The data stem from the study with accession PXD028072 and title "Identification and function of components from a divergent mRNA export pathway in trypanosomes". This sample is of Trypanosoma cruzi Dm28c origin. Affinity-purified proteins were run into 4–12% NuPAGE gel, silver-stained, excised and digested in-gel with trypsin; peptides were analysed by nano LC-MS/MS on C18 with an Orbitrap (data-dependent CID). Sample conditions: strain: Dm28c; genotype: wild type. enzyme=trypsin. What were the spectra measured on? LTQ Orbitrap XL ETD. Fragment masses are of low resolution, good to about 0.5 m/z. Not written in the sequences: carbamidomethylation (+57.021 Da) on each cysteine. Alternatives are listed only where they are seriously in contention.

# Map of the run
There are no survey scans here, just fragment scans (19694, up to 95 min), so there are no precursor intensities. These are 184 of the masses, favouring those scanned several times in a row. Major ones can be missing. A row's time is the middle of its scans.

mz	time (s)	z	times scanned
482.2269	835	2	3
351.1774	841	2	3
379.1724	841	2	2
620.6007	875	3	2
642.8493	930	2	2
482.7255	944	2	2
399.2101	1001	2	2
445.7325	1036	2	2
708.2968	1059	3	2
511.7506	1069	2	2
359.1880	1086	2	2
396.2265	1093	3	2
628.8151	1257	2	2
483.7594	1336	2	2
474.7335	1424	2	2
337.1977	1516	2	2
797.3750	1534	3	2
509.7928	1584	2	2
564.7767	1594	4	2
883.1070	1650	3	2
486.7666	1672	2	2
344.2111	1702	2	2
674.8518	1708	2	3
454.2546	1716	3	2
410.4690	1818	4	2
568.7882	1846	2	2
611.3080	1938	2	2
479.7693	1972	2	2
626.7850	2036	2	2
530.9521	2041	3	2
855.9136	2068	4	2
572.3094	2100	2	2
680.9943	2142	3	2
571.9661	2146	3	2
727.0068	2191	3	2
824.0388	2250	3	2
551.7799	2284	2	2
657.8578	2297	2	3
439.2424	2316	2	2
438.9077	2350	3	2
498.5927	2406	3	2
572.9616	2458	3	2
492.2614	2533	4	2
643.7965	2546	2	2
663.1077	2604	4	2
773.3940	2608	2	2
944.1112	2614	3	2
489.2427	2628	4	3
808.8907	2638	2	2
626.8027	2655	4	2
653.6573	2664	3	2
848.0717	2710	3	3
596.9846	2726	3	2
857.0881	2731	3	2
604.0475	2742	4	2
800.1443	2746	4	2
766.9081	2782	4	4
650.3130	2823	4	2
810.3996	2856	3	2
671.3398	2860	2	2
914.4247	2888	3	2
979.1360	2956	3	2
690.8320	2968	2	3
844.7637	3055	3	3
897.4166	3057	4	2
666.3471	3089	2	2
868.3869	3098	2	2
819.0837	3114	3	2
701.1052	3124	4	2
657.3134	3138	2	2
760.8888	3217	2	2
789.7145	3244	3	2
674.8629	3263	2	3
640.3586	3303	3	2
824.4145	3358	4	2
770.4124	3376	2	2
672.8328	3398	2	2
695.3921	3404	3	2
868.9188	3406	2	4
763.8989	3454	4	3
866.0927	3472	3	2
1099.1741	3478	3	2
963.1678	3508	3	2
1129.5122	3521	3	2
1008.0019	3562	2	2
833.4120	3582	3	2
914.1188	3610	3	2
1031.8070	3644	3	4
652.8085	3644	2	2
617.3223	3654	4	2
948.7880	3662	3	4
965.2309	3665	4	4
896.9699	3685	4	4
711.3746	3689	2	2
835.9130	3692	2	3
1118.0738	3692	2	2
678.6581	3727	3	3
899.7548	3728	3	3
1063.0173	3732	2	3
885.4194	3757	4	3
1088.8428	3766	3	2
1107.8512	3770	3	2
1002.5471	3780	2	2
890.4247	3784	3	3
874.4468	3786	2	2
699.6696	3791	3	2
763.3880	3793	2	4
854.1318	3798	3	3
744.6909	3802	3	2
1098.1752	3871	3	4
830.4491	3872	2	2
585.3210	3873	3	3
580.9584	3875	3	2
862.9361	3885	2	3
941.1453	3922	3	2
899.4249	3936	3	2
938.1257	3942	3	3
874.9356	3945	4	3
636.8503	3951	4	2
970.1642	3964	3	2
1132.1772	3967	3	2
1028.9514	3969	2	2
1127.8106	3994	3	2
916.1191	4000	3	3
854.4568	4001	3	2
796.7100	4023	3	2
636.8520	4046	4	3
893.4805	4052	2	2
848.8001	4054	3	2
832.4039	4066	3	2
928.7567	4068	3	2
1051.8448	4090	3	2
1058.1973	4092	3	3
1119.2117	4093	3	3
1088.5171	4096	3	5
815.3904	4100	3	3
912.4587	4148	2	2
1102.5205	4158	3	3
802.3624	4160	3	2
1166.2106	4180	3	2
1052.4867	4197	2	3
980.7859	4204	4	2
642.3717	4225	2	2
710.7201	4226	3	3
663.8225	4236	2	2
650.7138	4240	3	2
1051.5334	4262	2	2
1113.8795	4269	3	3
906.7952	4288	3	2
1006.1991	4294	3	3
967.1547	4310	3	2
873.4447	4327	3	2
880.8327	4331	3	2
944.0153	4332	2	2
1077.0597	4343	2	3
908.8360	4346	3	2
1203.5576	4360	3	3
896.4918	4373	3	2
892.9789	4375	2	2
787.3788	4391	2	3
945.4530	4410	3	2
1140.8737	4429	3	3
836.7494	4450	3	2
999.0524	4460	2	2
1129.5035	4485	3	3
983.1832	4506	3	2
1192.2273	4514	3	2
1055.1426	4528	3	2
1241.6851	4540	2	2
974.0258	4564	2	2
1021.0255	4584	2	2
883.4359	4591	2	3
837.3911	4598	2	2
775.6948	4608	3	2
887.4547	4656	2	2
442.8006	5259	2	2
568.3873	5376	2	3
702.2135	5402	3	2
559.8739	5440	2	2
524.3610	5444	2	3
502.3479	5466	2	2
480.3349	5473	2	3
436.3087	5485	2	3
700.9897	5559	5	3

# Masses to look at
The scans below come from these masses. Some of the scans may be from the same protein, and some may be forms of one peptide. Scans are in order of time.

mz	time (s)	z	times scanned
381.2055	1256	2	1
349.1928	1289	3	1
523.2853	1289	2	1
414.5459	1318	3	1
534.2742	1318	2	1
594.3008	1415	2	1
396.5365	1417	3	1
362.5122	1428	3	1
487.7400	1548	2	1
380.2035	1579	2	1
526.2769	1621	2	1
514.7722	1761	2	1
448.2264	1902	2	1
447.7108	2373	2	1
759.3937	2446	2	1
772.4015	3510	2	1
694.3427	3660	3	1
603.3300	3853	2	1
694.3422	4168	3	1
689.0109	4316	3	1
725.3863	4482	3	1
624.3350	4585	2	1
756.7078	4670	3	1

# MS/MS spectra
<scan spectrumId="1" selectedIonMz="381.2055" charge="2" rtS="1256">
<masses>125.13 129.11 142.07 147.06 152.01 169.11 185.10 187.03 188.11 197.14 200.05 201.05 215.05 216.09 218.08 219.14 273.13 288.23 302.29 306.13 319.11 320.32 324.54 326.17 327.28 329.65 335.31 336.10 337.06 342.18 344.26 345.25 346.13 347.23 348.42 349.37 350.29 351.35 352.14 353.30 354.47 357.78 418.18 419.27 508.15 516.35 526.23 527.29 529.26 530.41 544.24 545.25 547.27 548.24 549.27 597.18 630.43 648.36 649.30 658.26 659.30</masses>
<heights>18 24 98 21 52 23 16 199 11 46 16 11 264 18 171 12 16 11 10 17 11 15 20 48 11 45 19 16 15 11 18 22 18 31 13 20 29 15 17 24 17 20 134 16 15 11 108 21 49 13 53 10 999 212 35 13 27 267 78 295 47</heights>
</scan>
Fragment assignments: y5 (547.27), y6 (648.36), b2 (215.05), y5 isotope (548.24), a2 (187.03), y2 (218.08), y4 (418.18), b5-18 (526.23), y6 isotope (649.30), b5 (544.24), y5-18 (529.26), b3-18 (326.17), b2-18 (197.14), y3 (347.23), y6-18 (630.43), y1-18 (129.11), b5-18 isotope (527.29), y1 (147.06), y4 isotope (419.27), y5-18 isotope (530.41), b5 isotope (545.25)
Candidate sequences:
1) LTEAEAK	very strong
Protein: Flagellum attachment zone protein 2 (C4B63_41g229, A0A2V2V5M8)

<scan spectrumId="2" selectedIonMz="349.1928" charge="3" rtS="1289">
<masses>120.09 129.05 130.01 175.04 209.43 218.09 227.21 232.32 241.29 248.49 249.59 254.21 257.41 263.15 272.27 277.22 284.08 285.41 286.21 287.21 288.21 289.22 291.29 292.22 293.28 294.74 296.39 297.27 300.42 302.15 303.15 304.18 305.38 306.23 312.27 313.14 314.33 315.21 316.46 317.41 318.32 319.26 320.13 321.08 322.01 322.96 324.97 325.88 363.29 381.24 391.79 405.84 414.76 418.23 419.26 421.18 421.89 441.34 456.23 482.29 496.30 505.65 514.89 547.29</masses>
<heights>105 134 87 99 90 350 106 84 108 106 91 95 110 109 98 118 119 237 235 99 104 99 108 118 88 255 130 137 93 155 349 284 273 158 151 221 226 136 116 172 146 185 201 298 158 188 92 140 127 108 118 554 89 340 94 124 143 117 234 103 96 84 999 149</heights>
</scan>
Relative to scan 1, the neutral mass is about 284.16 Da heavier. Shared peaks include that scan's y2, y4 and y5.
Fragment assignments: b7-18(2+) (405.84), y2 (218.09), y4 (418.23), y5 (547.29), y7(2+) or b3-17 (381.24), y4 isotope (419.26), b7(2+) (414.76)
Candidate sequences:
1) QRLTEAEAK	strong
Protein: Flagellum attachment zone protein 2 (C4B63_41g229, A0A2V2V5M8)

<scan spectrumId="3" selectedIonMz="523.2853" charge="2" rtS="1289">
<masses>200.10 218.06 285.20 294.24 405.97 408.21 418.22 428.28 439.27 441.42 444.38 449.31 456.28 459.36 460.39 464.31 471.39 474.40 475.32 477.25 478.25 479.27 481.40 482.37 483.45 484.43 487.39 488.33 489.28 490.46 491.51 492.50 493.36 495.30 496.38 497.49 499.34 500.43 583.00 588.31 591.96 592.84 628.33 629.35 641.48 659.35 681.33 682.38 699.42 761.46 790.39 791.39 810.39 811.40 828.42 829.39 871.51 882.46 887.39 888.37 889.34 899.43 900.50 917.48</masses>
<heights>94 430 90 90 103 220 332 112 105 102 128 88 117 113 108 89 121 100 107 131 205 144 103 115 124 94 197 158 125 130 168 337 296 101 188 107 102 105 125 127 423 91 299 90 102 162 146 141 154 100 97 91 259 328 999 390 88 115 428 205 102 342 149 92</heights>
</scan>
Against scan 1, the neutral mass is about 284.16 Da heavier. The peaks in common include that scan's y2 and y4. Shifted by that mass: that scan's b2 to 499.34 (b4 here), b5 to 828.42 (b7 here).
Fragment assignments: b7 (828.42), y2 (218.06), b7 isotope (829.39), b8 (899.43), y4 (418.22), b7-17 (811.40), b5 (628.33), b7-18 (810.39), b6 (699.42), b6-18 (681.33), b8-17 (882.46), y8(2+) (459.36), b4 (499.34), y7 (761.46), y2-18 (200.10), y8 (917.48), b2 (285.20), b5 isotope (629.35)
Candidate sequences:
1) QRLTEAEAK	very strong
Protein: Flagellum attachment zone protein 2 (C4B63_41g229, A0A2V2V5M8)

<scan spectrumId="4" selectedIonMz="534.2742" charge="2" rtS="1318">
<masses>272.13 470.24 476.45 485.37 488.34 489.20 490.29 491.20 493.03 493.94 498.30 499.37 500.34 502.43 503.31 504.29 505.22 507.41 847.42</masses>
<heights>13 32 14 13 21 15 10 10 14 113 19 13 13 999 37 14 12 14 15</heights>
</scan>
Fragment assignments: no assignments
Candidate sequences: unidentified

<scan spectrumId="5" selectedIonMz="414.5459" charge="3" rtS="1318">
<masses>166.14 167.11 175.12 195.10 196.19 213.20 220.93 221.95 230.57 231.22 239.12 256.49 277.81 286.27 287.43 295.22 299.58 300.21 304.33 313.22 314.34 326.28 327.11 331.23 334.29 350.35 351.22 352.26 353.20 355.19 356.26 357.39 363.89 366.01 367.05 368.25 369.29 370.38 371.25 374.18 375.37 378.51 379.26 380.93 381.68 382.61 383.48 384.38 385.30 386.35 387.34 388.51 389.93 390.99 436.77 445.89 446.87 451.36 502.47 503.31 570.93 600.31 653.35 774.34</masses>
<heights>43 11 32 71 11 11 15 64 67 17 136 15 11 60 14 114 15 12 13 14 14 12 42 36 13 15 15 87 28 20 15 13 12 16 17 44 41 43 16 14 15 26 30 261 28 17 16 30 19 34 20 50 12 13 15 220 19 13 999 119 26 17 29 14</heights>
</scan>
Fragment assignments: y8(2+) (502.47), y9(3+) (380.93), y7(2+) (445.89), b2 (239.12), y4(2+) (295.22), b3 (352.26), y2(2+) (166.14), b6(2+) (327.11), y2 (331.23), y1 (175.12), b6 (653.35), b3 isotope (353.20), y9(2+) (570.93)
Candidate sequences:
1) THLVSDEERR	very strong
Protein: Flagellum attachment zone protein 2 (C4B63_41g229, A0A2V2V5M8)

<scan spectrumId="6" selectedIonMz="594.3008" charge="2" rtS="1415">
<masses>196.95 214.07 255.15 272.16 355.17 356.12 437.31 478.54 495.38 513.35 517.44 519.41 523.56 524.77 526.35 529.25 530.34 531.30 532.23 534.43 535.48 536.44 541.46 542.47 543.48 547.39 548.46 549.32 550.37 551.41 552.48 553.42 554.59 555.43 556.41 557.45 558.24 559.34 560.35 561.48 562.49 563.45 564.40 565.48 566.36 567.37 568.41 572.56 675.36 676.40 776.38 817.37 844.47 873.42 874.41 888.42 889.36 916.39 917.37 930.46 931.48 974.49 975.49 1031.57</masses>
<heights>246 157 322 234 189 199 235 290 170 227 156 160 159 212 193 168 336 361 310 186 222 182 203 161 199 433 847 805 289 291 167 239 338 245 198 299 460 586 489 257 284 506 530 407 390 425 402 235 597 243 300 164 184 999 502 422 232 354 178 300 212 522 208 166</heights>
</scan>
Fragment assignments: y8 (873.42), y6 (675.36), y9 (974.49), y8 isotope (874.41), y4 (531.30), b9 (916.39), y7 (776.38), y6 isotope (676.40), y8(2+) (437.31), y2 (272.16), b5 or y4-18 (513.35), y9 isotope (975.49), b9 isotope (917.37), b8 (817.37), b2 (214.07)
Candidate sequences:
1) GRTPTSGCVPR	very strong
Protein: Flagellum attachment zone protein 2 (C4B63_41g229, A0A2V2V5M8)

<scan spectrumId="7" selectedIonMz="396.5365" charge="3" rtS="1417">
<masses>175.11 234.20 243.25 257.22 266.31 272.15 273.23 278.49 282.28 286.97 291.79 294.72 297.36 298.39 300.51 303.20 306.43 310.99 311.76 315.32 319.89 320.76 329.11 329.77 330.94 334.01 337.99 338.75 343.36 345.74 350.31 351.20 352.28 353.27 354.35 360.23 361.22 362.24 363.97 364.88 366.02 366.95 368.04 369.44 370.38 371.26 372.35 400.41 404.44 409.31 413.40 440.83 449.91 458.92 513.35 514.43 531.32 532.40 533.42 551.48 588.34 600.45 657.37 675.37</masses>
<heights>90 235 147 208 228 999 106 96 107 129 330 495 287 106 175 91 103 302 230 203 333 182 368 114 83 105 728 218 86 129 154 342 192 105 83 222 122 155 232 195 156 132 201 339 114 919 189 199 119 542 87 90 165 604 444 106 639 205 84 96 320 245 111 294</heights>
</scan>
Same neutral mass as scan 6, in a different charge state and at about the same time. The peaks in common include that scan's y2, y4 and y6.
Fragment assignments: y2 (272.15), y3 (371.26), y4 (531.32), b9(2+) (458.92), b8(2+) (409.31), y5(2+) (294.72), b5 or y4-18 (513.35), y5 (588.34), y6 (675.37), b5(2+) (257.22), y4 isotope (532.40), b3 (315.32), y3 isotope (372.35), b7 (657.37), y1 (175.11)
Candidate sequences:
1) GRTPTSGCVPR	very strong
Protein: Flagellum attachment zone protein 2 (C4B63_41g229, A0A2V2V5M8)

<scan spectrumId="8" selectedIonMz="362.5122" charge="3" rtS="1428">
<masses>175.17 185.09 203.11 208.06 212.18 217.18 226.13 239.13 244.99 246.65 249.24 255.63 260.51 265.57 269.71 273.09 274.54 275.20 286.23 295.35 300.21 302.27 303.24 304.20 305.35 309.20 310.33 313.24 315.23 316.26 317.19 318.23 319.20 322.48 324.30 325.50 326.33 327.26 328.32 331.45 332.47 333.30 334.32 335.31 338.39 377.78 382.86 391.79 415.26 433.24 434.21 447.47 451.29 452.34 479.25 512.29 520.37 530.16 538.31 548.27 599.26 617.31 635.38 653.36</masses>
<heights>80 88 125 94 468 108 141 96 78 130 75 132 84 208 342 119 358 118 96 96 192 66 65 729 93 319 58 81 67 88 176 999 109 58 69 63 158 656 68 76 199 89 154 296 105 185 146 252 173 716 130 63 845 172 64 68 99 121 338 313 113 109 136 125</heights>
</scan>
Compared with scan 5, this peptide measures about 156.10 Da lighter. The peaks in common include that scan's b2, b6, b6(2+) and y1.
Fragment assignments: y5(2+) (318.23), b4 (451.29), y2 (304.20), y3 (433.24), b6(2+) (327.26), y4(2+) (274.54), b5(2+) (269.71), b5 (538.31), y4 (548.27), b7(2+) (391.79), y3-18 or y7-18(2+) (415.26), b4 isotope (452.34), b4(2+) (226.13), y5 or b6-18 (635.38), y3 isotope (434.21), b6 (653.36), y3(2+) or b4-18(2+) (217.18), b5-18 (520.37), y2-18 (286.23), b2 (239.13), y1 (175.17), a3 (324.30)
Candidate sequences:
1) THLVSDEER	very strong
Protein: Flagellum attachment zone protein 2 (C4B63_41g229, A0A2V2V5M8)

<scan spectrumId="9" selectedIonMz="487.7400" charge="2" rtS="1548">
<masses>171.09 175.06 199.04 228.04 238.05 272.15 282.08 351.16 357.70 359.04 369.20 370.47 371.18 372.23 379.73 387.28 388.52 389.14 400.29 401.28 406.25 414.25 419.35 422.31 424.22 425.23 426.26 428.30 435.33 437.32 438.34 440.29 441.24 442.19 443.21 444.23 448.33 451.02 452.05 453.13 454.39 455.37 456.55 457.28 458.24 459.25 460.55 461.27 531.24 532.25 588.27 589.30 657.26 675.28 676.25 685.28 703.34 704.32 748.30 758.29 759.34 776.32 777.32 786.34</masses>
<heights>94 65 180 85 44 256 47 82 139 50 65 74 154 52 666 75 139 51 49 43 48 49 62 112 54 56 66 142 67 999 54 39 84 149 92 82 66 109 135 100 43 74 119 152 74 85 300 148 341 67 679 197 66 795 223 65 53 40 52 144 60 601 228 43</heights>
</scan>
Against scan 6, the neutral mass is about 213.12 Da lighter. Shared peaks include that scan's y4, y6, y7 and y8(2+). Moved by the same mass: that scan's b9 to 703.34 (b7 here).
Fragment assignments: y8(2+) (437.32), y6 (675.28), y5 (588.27), y7-18(2+) (379.73), y7 (776.32), y4 (531.24), y2 or a3 (272.15), y7 isotope (777.32), y6 isotope (676.25), y5 isotope (589.30), b2 (199.04), y3 (371.18), y7-18 (758.29), a2 (171.09), b4 (387.28), y4 isotope (532.25), y6-18 (657.26), b5-18 (426.26), y1 (175.06), b7-18 (685.28), b4-18 (369.20), b7 (703.34), y3 isotope (372.23), b3-18 (282.08)
Candidate sequences:
1) TPTSGCVPR	very strong
Protein: Flagellum attachment zone protein 2 (C4B63_41g229, A0A2V2V5M8)

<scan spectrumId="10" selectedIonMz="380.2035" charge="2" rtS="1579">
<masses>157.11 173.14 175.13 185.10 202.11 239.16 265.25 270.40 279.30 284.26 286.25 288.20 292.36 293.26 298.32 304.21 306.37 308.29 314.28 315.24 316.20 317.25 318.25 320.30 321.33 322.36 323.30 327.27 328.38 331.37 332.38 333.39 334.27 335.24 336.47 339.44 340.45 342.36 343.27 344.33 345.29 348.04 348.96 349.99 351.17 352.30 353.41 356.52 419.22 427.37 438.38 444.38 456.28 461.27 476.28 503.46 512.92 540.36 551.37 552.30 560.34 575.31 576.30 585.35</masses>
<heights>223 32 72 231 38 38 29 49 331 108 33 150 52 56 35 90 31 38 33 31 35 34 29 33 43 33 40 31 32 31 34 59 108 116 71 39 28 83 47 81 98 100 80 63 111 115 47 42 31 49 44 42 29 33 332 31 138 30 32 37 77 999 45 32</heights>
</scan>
Fragment assignments: y5 (575.31), y4 (476.28), y5-18(2+) (279.30), b2 (185.10), y1-18 or a2 (157.11), y5(2+) (288.20), b3 (284.26), y2 (304.21), y1 (175.13), y5 isotope (576.30), b4-18 (323.30), b6 (585.35), y3 (419.22), b5 (456.28)
Candidate sequences:
1) AIVGDER	very strong
Protein: Flagellum attachment zone protein 2 (C4B63_41g229, A0A2V2V5M8)

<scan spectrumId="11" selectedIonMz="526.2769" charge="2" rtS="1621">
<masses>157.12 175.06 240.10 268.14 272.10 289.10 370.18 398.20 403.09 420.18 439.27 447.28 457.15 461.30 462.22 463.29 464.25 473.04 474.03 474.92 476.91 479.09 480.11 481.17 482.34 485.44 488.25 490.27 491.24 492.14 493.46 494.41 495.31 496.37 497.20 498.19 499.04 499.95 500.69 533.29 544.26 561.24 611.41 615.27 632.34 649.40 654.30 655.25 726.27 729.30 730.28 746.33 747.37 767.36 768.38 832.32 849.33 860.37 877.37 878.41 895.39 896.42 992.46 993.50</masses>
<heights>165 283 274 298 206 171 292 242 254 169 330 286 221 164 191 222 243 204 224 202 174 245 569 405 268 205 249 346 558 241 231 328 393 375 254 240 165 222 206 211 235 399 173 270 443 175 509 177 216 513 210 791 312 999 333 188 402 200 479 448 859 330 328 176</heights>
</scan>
Fragment assignments: y6 (767.36), y7 (895.39), b6 (746.33), y4 (491.24), y5 (654.30), b7 (877.37), b5 (632.34), b4 (561.24), y6 isotope (768.38), y7 isotope (896.42), b6 isotope (747.37), b2-17 (268.14), a3 (370.18), y1 (175.06), b5-17 (615.27), y3-17 (403.09), b3 (398.20), y4 isotope (492.14), b4-17 (544.26), a4 (533.29), b7-17 (860.37), y5 isotope (655.25), y2-17 (289.10), y3 (420.18), y1-18 (157.12)
Candidate sequences:
1) RQIYANMR	very strong
Protein: Flagellum attachment zone protein 2 (C4B63_41g229, A0A2V2V5M8)

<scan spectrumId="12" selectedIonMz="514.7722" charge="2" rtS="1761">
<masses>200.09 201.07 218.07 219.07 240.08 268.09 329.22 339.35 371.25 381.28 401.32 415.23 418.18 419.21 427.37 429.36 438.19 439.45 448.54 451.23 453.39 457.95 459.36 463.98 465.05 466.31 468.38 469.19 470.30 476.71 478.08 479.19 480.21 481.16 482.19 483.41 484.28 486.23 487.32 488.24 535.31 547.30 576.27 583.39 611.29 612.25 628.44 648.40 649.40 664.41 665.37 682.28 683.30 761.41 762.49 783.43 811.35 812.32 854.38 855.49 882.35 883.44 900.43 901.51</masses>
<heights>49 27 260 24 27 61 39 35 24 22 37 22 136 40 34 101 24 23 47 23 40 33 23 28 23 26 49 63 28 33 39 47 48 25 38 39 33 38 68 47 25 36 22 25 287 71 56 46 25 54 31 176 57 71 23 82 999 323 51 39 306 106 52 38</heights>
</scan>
Against scan 3, the neutral mass is about 17.03 Da lighter. Recurring here: that scan's y2, y4 and y7. Moved by the same mass: scan 3's b2 to 268.09, b4 to 482.19, b5 to 611.29, b6 to 682.28, b7 to 811.35.
Fragment assignments: b7 (811.35), b7 isotope (812.32), b8 (882.35), b5 (611.29), y2 (218.07), b6 (682.28), y4 (418.18), b8 isotope (883.44), a7 (783.43), b5 isotope (612.25), y7 (761.41), b2 (268.09), b6 isotope (683.30), y8-17 (900.43), y2-18 (200.09), y4 isotope (419.21), b4 (482.19), y8-17 isotope (901.51), y5 (547.30), a2 (240.08), y7 isotope (762.49)
Candidate sequences:
1) (pyro)-QRLTEAEAK	very strong
Protein: Flagellum attachment zone protein 2 (C4B63_41g229, A0A2V2V5M8)

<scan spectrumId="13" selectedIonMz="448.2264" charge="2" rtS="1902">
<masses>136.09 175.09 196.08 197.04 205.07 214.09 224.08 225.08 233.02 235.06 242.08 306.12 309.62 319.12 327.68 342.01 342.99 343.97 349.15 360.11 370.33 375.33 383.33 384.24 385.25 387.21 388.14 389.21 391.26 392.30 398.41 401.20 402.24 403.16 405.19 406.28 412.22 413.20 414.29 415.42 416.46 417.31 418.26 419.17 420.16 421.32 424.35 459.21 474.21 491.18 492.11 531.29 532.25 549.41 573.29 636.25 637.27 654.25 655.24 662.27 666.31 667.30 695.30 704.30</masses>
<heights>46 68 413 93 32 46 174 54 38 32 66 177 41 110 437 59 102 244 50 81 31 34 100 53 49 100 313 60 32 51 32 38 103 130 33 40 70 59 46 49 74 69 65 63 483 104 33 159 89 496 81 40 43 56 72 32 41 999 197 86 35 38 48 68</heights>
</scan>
Compared with scan 11, this peptide measures about 156.10 Da lighter. Shared peaks include scan 11's y1, y3, y4 and y5. Shifted by that mass: that scan's b3 to 242.08 (b2 here), b4 to 405.19 (b3 here).
Fragment assignments: y5 (654.25), y4 (491.18), y3 (420.16), y5(2+) (327.68), b3-17 (388.14), y5 isotope (655.24), y2 (306.12), b2-18 (224.08), b4-17 (459.21), y3-17 (403.16), y3 isotope (421.32), y3-18 (402.24), b3-18 (387.21), y4-17 (474.21), y4 isotope (492.11), b5-17 (573.29), y1 (175.09), b6-17 (704.30), b2 (242.08), b3-17 isotope (389.21), immonium Y (136.09), a2 (214.09), y5-17 (637.27), b3 (405.19)
Candidate sequences:
1) QIYANMR	very strong
Protein: Flagellum attachment zone protein 2 (C4B63_41g229, A0A2V2V5M8)

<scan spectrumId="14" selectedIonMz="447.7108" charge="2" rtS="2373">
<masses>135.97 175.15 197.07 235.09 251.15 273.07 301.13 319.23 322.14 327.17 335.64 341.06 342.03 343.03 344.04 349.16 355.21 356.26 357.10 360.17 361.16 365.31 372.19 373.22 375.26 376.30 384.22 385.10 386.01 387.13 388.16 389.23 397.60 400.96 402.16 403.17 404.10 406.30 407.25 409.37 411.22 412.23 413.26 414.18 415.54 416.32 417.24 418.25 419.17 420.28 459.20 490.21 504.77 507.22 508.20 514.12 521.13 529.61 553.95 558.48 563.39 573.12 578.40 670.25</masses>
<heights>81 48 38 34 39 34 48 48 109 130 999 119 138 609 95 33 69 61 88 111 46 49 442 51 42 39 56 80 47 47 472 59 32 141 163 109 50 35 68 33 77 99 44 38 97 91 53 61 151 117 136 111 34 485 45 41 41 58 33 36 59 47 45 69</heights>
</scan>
Fragment assignments: y5(2+) (335.64), y4 (507.22), b3 (388.16), y3-17 (419.17), b4 (459.20), a3 (360.17), y4-17 (490.21), y2 (322.14), immonium Y (135.97), y5 (670.25), b3 isotope (389.23), y1 (175.15), b5 (573.12), y4 isotope (508.20), a2 (197.07)
Candidate sequences:
1) (pyro)-QIYANM(ox)R	strong
Protein: Flagellum attachment zone protein 2 (C4B63_41g229, A0A2V2V5M8)

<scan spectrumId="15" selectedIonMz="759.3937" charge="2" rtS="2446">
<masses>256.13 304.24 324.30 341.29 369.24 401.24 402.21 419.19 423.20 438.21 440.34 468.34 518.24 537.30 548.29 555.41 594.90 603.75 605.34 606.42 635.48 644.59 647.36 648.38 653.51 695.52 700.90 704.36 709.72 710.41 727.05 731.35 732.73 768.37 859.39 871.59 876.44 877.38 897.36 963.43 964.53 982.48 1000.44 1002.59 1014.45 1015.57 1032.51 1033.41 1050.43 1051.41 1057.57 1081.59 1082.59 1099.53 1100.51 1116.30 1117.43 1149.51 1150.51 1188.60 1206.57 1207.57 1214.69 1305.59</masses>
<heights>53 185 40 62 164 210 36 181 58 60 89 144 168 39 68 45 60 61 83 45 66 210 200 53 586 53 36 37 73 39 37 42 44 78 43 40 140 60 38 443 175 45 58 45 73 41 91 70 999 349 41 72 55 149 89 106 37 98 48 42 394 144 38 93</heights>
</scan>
Fragment assignments: y9 (1050.43), y12(2+) (653.51), y8 (963.43), y11 (1206.57), y9 isotope (1051.41), y3-18 (401.24), y5 (647.36), y2 (304.24), y3 (419.19), y8 isotope (964.53), y4 (518.24), b4 (369.24), b11 (1099.53), y11 isotope (1207.57), b5 (468.34), y7 (876.44), y10 (1149.51), y12 (1305.59), y9-18 (1032.51), a5 (440.34), b11 isotope (1100.51), b11-18 (1081.59), a4 (341.29), y11(2+) (603.75), y7 isotope (877.38), b10 (1000.44), y5 isotope (648.38), y10 isotope (1150.51), b10-18 (982.48), b6 (555.41), y7-17 (859.39), y11-18 (1188.60), y6-17 (731.35), b9 (871.59), b6-18 (537.30), b12 (1214.69)
Candidate sequences:
1) VLVGVSSQTEVDER	very strong
Protein: Flagellum attachment zone protein 2 (C4B63_41g229, A0A2V2V5M8)

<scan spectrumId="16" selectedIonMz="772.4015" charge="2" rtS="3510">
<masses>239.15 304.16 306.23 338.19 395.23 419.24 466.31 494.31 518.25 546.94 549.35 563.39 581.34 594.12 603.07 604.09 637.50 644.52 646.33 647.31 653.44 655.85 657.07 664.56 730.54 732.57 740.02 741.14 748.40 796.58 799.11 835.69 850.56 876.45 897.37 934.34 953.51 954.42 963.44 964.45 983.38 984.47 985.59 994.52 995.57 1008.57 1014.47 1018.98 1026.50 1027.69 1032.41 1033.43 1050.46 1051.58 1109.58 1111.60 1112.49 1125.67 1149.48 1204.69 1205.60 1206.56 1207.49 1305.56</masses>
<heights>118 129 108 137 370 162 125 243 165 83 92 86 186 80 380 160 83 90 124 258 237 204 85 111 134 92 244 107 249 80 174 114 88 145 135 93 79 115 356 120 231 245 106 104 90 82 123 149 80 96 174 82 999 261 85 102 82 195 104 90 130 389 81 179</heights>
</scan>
Relative to scan 15, this peptide measures about 26.02 Da heavier. Recurring here: that scan's y5, y7, y8, y9, y10, y11, y12 and y12(2+). Shifted by that mass: that scan's b4 to 395.23, b5 to 494.31, b6 to 581.34, b9 to 897.37, b10 to 1026.50.
Fragment assignments: y9 (1050.46), y11 (1206.56), b4 (395.23), y8 (963.44), y9 isotope (1051.58), y5 (647.31), y6 (748.40), b5 (494.31), y12(2+) (653.44), b11 (1125.67), b6 (581.34), y12 (1305.56), y9-18 (1032.41), y4 (518.25), y3 (419.24), y7 (876.45), b3 (338.19), b9 (897.37), y2 (304.16), a5 (466.31), y8 isotope (964.45), b2 (239.15), y10 (1149.48), b6-18 (563.39), b10-18 (1008.57), y11 isotope (1207.49), b10 (1026.50), b8 (796.58)
Candidate sequences:
1) (+26)-VLVGVSSQTEVDER	strong
Protein: Flagellum attachment zone protein 2 (C4B63_41g229, A0A2V2V5M8)

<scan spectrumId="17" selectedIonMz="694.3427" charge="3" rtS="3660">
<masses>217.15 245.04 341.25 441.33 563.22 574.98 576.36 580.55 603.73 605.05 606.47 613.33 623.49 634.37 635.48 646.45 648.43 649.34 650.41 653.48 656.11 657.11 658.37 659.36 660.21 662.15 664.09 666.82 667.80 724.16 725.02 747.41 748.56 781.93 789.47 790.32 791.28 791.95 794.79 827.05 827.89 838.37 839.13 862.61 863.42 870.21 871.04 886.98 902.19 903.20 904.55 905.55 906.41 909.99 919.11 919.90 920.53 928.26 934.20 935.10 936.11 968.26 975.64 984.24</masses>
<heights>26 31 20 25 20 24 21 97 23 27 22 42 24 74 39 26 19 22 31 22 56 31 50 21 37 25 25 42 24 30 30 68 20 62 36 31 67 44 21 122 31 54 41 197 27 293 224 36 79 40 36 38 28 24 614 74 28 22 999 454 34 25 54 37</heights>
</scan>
Fragment assignments: y15(2+) (919.11), y14(2+) (862.61), y13(2+) (827.05), y5 (634.37), y6 (747.41), y16(2+) (975.64), y5 isotope (635.48), b2 (245.04), a2 (217.15), y6 isotope (748.56)
Candidate sequences:
1) MILAADEM(ox)KEWLDIVCK	very strong
Protein: Flagellum attachment zone protein 2 (C4B63_41g229, A0A2V2V5M8)

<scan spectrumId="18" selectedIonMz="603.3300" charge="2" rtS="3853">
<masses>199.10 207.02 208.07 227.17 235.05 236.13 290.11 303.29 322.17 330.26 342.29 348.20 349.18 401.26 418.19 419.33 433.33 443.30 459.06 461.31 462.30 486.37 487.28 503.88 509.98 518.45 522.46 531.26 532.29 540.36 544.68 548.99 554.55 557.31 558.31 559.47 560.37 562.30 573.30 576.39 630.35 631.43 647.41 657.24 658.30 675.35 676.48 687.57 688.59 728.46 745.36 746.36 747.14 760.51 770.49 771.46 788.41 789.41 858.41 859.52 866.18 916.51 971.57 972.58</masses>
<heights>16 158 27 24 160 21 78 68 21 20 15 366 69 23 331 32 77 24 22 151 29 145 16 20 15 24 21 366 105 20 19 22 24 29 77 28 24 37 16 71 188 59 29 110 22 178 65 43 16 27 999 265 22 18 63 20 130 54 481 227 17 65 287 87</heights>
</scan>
Fragment assignments: y6 (745.36), y7 (858.41), b3 (348.20), y4 (531.26), y3 (418.19), y8 (971.57), y6 isotope (746.36), y7 isotope (859.52), y5 (630.35), b6 (675.35), b2 (235.05), a2 (207.02), b4 (461.31), y8(2+) (486.37), b7 (788.41), b6-18 (657.24), y4 isotope (532.29), y8 isotope (972.58), y2 (290.11), a4 (433.33), b5-18 (558.31), b5 (576.39), b6 isotope (676.48), b8 (916.51), b7-18 (770.49), y5 isotope (631.43), b7 isotope (789.41), y3 isotope (419.33), b4 isotope (462.30), a6 (647.41), b5-18 isotope (559.47), b4-18 (443.30), y3-17 (401.26), b6-18 isotope (658.30), b7-18 isotope (771.46)
Candidate sequences:
1) SFLIDVLQDR	very strong
Protein: Flagellum attachment zone protein 2 (C4B63_41g229, A0A2V2V5M8)

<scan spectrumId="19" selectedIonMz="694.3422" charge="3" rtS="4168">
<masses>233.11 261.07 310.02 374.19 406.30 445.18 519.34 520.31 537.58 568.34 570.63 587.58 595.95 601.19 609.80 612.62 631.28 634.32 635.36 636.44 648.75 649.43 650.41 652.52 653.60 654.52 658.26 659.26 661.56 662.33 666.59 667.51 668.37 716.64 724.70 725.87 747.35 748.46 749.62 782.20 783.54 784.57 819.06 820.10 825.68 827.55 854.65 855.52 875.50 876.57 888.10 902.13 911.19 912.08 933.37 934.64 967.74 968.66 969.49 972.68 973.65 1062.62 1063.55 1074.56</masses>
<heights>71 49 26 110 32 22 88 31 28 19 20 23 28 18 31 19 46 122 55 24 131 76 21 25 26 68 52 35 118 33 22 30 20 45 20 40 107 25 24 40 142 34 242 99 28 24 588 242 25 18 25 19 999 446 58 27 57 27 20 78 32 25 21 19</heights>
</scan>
Fragment assignments: y15(2+) (911.19), y14(2+) (854.65), y13(2+) (819.06), y12(2+) (783.54), y5 (634.32), y10(2+) (661.56), b3 (374.19), y6 (747.35), y4 (519.34), a2 (233.11), y7 (933.37), y5 isotope (635.36), b2 (261.07), b6 (631.28), y11(2+) (725.87), y3 (406.30), y4 isotope (520.31), y9(2+) (595.95), y8 (1062.62), b15(2+) (888.10), y6 isotope (748.46), b4 (445.18), y8 isotope (1063.55)
Candidate sequences:
1) M(ox)ILAADEMKEWLDIVCK	very strong
Protein: Flagellum attachment zone protein 2 (C4B63_41g229, A0A2V2V5M8)

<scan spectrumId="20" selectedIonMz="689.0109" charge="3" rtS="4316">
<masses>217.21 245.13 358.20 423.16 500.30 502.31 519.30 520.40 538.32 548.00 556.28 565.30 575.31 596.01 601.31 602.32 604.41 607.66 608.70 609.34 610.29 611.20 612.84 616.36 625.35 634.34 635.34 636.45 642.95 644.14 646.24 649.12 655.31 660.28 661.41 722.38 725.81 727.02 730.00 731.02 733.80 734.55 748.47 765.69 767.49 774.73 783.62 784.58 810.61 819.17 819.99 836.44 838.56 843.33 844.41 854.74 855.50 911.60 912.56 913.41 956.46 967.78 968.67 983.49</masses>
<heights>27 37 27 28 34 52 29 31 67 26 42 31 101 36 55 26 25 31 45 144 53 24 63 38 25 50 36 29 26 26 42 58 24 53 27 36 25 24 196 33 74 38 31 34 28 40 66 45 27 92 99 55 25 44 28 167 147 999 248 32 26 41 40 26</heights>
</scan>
Compared with scan 19, the neutral mass is about 15.99 Da lighter. The peaks in common include that scan's y4, y5, y13(2+) and y14(2+). Shifted by that mass: that scan's b2 to 245.13, b3 to 358.20.
Fragment assignments: y14(2+) (854.74), y13(2+) (819.17), y5 (634.34), y5-18 (616.36), b2 (245.13), b5 (500.30), y4 (519.30), b3 (358.20), a2 (217.21)
Candidate sequences:
1) MILAADEMKEWLDIVCK	very strong
Protein: Flagellum attachment zone protein 2 (C4B63_41g229, A0A2V2V5M8)

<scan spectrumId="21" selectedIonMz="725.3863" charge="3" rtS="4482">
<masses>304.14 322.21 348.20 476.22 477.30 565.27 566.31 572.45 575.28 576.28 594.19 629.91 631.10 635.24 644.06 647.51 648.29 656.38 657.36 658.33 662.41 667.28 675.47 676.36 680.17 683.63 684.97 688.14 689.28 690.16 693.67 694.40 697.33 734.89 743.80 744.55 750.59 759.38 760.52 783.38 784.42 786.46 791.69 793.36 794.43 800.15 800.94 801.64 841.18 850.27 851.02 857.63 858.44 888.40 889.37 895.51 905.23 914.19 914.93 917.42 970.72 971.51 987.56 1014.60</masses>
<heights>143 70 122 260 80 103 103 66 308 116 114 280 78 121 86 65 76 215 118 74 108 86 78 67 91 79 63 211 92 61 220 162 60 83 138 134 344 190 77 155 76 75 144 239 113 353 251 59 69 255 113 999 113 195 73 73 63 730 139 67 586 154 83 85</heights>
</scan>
Compared with scan 18, the neutral mass is about 968.49 Da heavier. Shared peaks include scan 18's b3 and b6. Shifted by that mass, divided by the ion's charge: that scan's y8(2+) to 970.72 (y17(2+) here).
Fragment assignments: y15(2+) (857.63), y16(2+) (914.19), y17(2+) (970.72), y14(2+) (800.15), y13(2+) (750.59), y5 (575.28), y11(2+) (629.91), y4 (476.22), b15(2+) (850.27), y8 (888.40), y7 (759.38), y2 (304.14), b13(2+) (743.80), b3 (348.20), b11(2+) (644.06), b13-18(2+) (734.89), y9 (987.56), y4 isotope (477.30), b6 (675.47), y7 isotope (760.52), y8 isotope (889.37), y10(2+) (572.45), y12-18(2+) (684.97)
Candidate sequences:
1) SFLIDVLQDRVEAIVGDER	very strong
Protein: Flagellum attachment zone protein 2 (C4B63_41g229, A0A2V2V5M8)

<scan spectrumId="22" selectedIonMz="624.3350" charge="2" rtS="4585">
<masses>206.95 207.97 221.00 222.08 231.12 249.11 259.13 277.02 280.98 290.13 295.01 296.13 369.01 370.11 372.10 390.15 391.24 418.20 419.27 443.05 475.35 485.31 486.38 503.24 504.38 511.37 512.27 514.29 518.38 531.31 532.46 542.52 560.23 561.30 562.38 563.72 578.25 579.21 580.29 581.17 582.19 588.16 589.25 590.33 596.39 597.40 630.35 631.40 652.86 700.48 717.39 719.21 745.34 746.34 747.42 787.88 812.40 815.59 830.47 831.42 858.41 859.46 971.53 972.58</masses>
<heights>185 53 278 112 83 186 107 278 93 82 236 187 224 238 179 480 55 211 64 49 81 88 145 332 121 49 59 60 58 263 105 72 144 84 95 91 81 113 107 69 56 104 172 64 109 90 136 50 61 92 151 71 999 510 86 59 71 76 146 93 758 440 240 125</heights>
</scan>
Against scan 18, the neutral mass is about 42.01 Da heavier. Recurring here: that scan's y2, y3, y4, y5, y6, y7, y8 and y8(2+). Moved by the same mass: scan 18's b2 to 277.02, b3 to 390.15, b4 to 503.24, b6 to 717.39, b7 to 830.47.
Fragment assignments: y6 (745.34), y7 (858.41), y6 isotope (746.34), b3 (390.15), y7 isotope (859.46), b4 (503.24), b2 (277.02), y4 (531.31), y8 (971.53), y3 (418.20), a2 (249.11), b3-18 (372.10), b6 (717.39), b7 (830.47), y8(2+) (486.38), y5 (630.35), y8 isotope (972.58), b4 isotope (504.38), b2-18 (259.13), y4 isotope (532.46), b7 isotope (831.42), b4-18 (485.31), y2 (290.13), a4 (475.35), b7-18 (812.40), y3 isotope (419.27), y4-17 (514.29), b3 isotope (391.24), y5 isotope (631.40)
Candidate sequences:
1) (ac)-SFLIDVLQDR	moderate
Protein: Flagellum attachment zone protein 2 (C4B63_41g229, A0A2V2V5M8), if the peptide is right

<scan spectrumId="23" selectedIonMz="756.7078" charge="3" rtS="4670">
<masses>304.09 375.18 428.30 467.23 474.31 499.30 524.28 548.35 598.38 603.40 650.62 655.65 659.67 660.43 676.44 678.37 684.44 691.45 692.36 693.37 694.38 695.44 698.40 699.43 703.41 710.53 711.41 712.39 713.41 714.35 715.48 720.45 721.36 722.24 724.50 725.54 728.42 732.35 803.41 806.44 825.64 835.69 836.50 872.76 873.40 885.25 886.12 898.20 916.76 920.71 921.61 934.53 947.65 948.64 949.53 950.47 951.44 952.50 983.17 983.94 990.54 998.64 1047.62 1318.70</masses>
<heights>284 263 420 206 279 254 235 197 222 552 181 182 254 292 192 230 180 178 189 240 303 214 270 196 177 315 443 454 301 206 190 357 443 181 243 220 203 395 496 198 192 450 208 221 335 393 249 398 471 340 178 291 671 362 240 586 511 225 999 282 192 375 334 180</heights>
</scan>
Fragment assignments: b18(2+) (983.17), b17(2+) (947.65), y8 (950.47), y5 or b11(2+) (603.40), y7 (803.41), y16(2+) (916.76), b16(2+) (898.20), y6 (732.35), y15(2+) (873.40), b19(2+) (1047.62), y2 (304.09), y4 (474.31), y3 (375.18), b5 (524.28), b12 (1318.70)
Candidate sequences:
1) AAFFSPQAWQALFAEEVAER	very strong
Protein: Flagellum attachment zone protein 2 (C4B63_41g229, A0A2V2V5M8)

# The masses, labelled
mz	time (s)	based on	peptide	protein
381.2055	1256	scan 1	LTEAEAK	Flagellum attachment zone protein 2 (A0A2V2V5M8)
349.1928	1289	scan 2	QRLTEAEAK	Flagellum attachment zone protein 2 (A0A2V2V5M8)
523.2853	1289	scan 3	QRLTEAEAK	Flagellum attachment zone protein 2 (A0A2V2V5M8)
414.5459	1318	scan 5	THLVSDEERR	Flagellum attachment zone protein 2 (A0A2V2V5M8)
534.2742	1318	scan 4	unknown	-
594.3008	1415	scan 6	GRTPTSGCVPR	Flagellum attachment zone protein 2 (A0A2V2V5M8)
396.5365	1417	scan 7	GRTPTSGCVPR	Flagellum attachment zone protein 2 (A0A2V2V5M8)
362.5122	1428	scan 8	THLVSDEER	Flagellum attachment zone protein 2 (A0A2V2V5M8)
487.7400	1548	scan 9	TPTSGCVPR	Flagellum attachment zone protein 2 (A0A2V2V5M8)
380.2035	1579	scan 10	AIVGDER	Flagellum attachment zone protein 2 (A0A2V2V5M8)
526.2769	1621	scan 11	RQIYANMR	Flagellum attachment zone protein 2 (A0A2V2V5M8)
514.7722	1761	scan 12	(pyro)-QRLTEAEAK	Flagellum attachment zone protein 2 (A0A2V2V5M8)
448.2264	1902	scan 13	QIYANMR	Flagellum attachment zone protein 2 (A0A2V2V5M8)
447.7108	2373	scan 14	(pyro)-QIYANM(ox)R	Flagellum attachment zone protein 2 (A0A2V2V5M8)
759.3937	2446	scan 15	VLVGVSSQTEVDER	Flagellum attachment zone protein 2 (A0A2V2V5M8)
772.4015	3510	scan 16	(+26)-VLVGVSSQTEVDER	Flagellum attachment zone protein 2 (A0A2V2V5M8)
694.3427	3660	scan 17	MILAADEM(ox)KEWLDIVCK	Flagellum attachment zone protein 2 (A0A2V2V5M8)
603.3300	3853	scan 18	SFLIDVLQDR	Flagellum attachment zone protein 2 (A0A2V2V5M8)
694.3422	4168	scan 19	M(ox)ILAADEMKEWLDIVCK	Flagellum attachment zone protein 2 (A0A2V2V5M8)
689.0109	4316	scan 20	MILAADEMKEWLDIVCK	Flagellum attachment zone protein 2 (A0A2V2V5M8)
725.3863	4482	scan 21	SFLIDVLQDRVEAIVGDER	Flagellum attachment zone protein 2 (A0A2V2V5M8)
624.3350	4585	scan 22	(ac)-SFLIDVLQDR (uncertain)	Flagellum attachment zone protein 2 (A0A2V2V5M8), if the peptide is right
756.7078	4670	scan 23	AAFFSPQAWQALFAEEVAER	Flagellum attachment zone protein 2 (A0A2V2V5M8)

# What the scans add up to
- Scans 1, 2, 3, 5, 6, 7, 8, 9, 10, 11, 12, 13, 14, 15, 16, 17, 18, 19, 20, 21 and 23: 14 peptides of Flagellum attachment zone protein 2 (C4B63_41g229, A0A2V2V5M8). These scans cover residues 1046-1059, 1063-1071, 1074-1100 and 1104-1161 of its 1420 residues. Scan 22 may belong here too.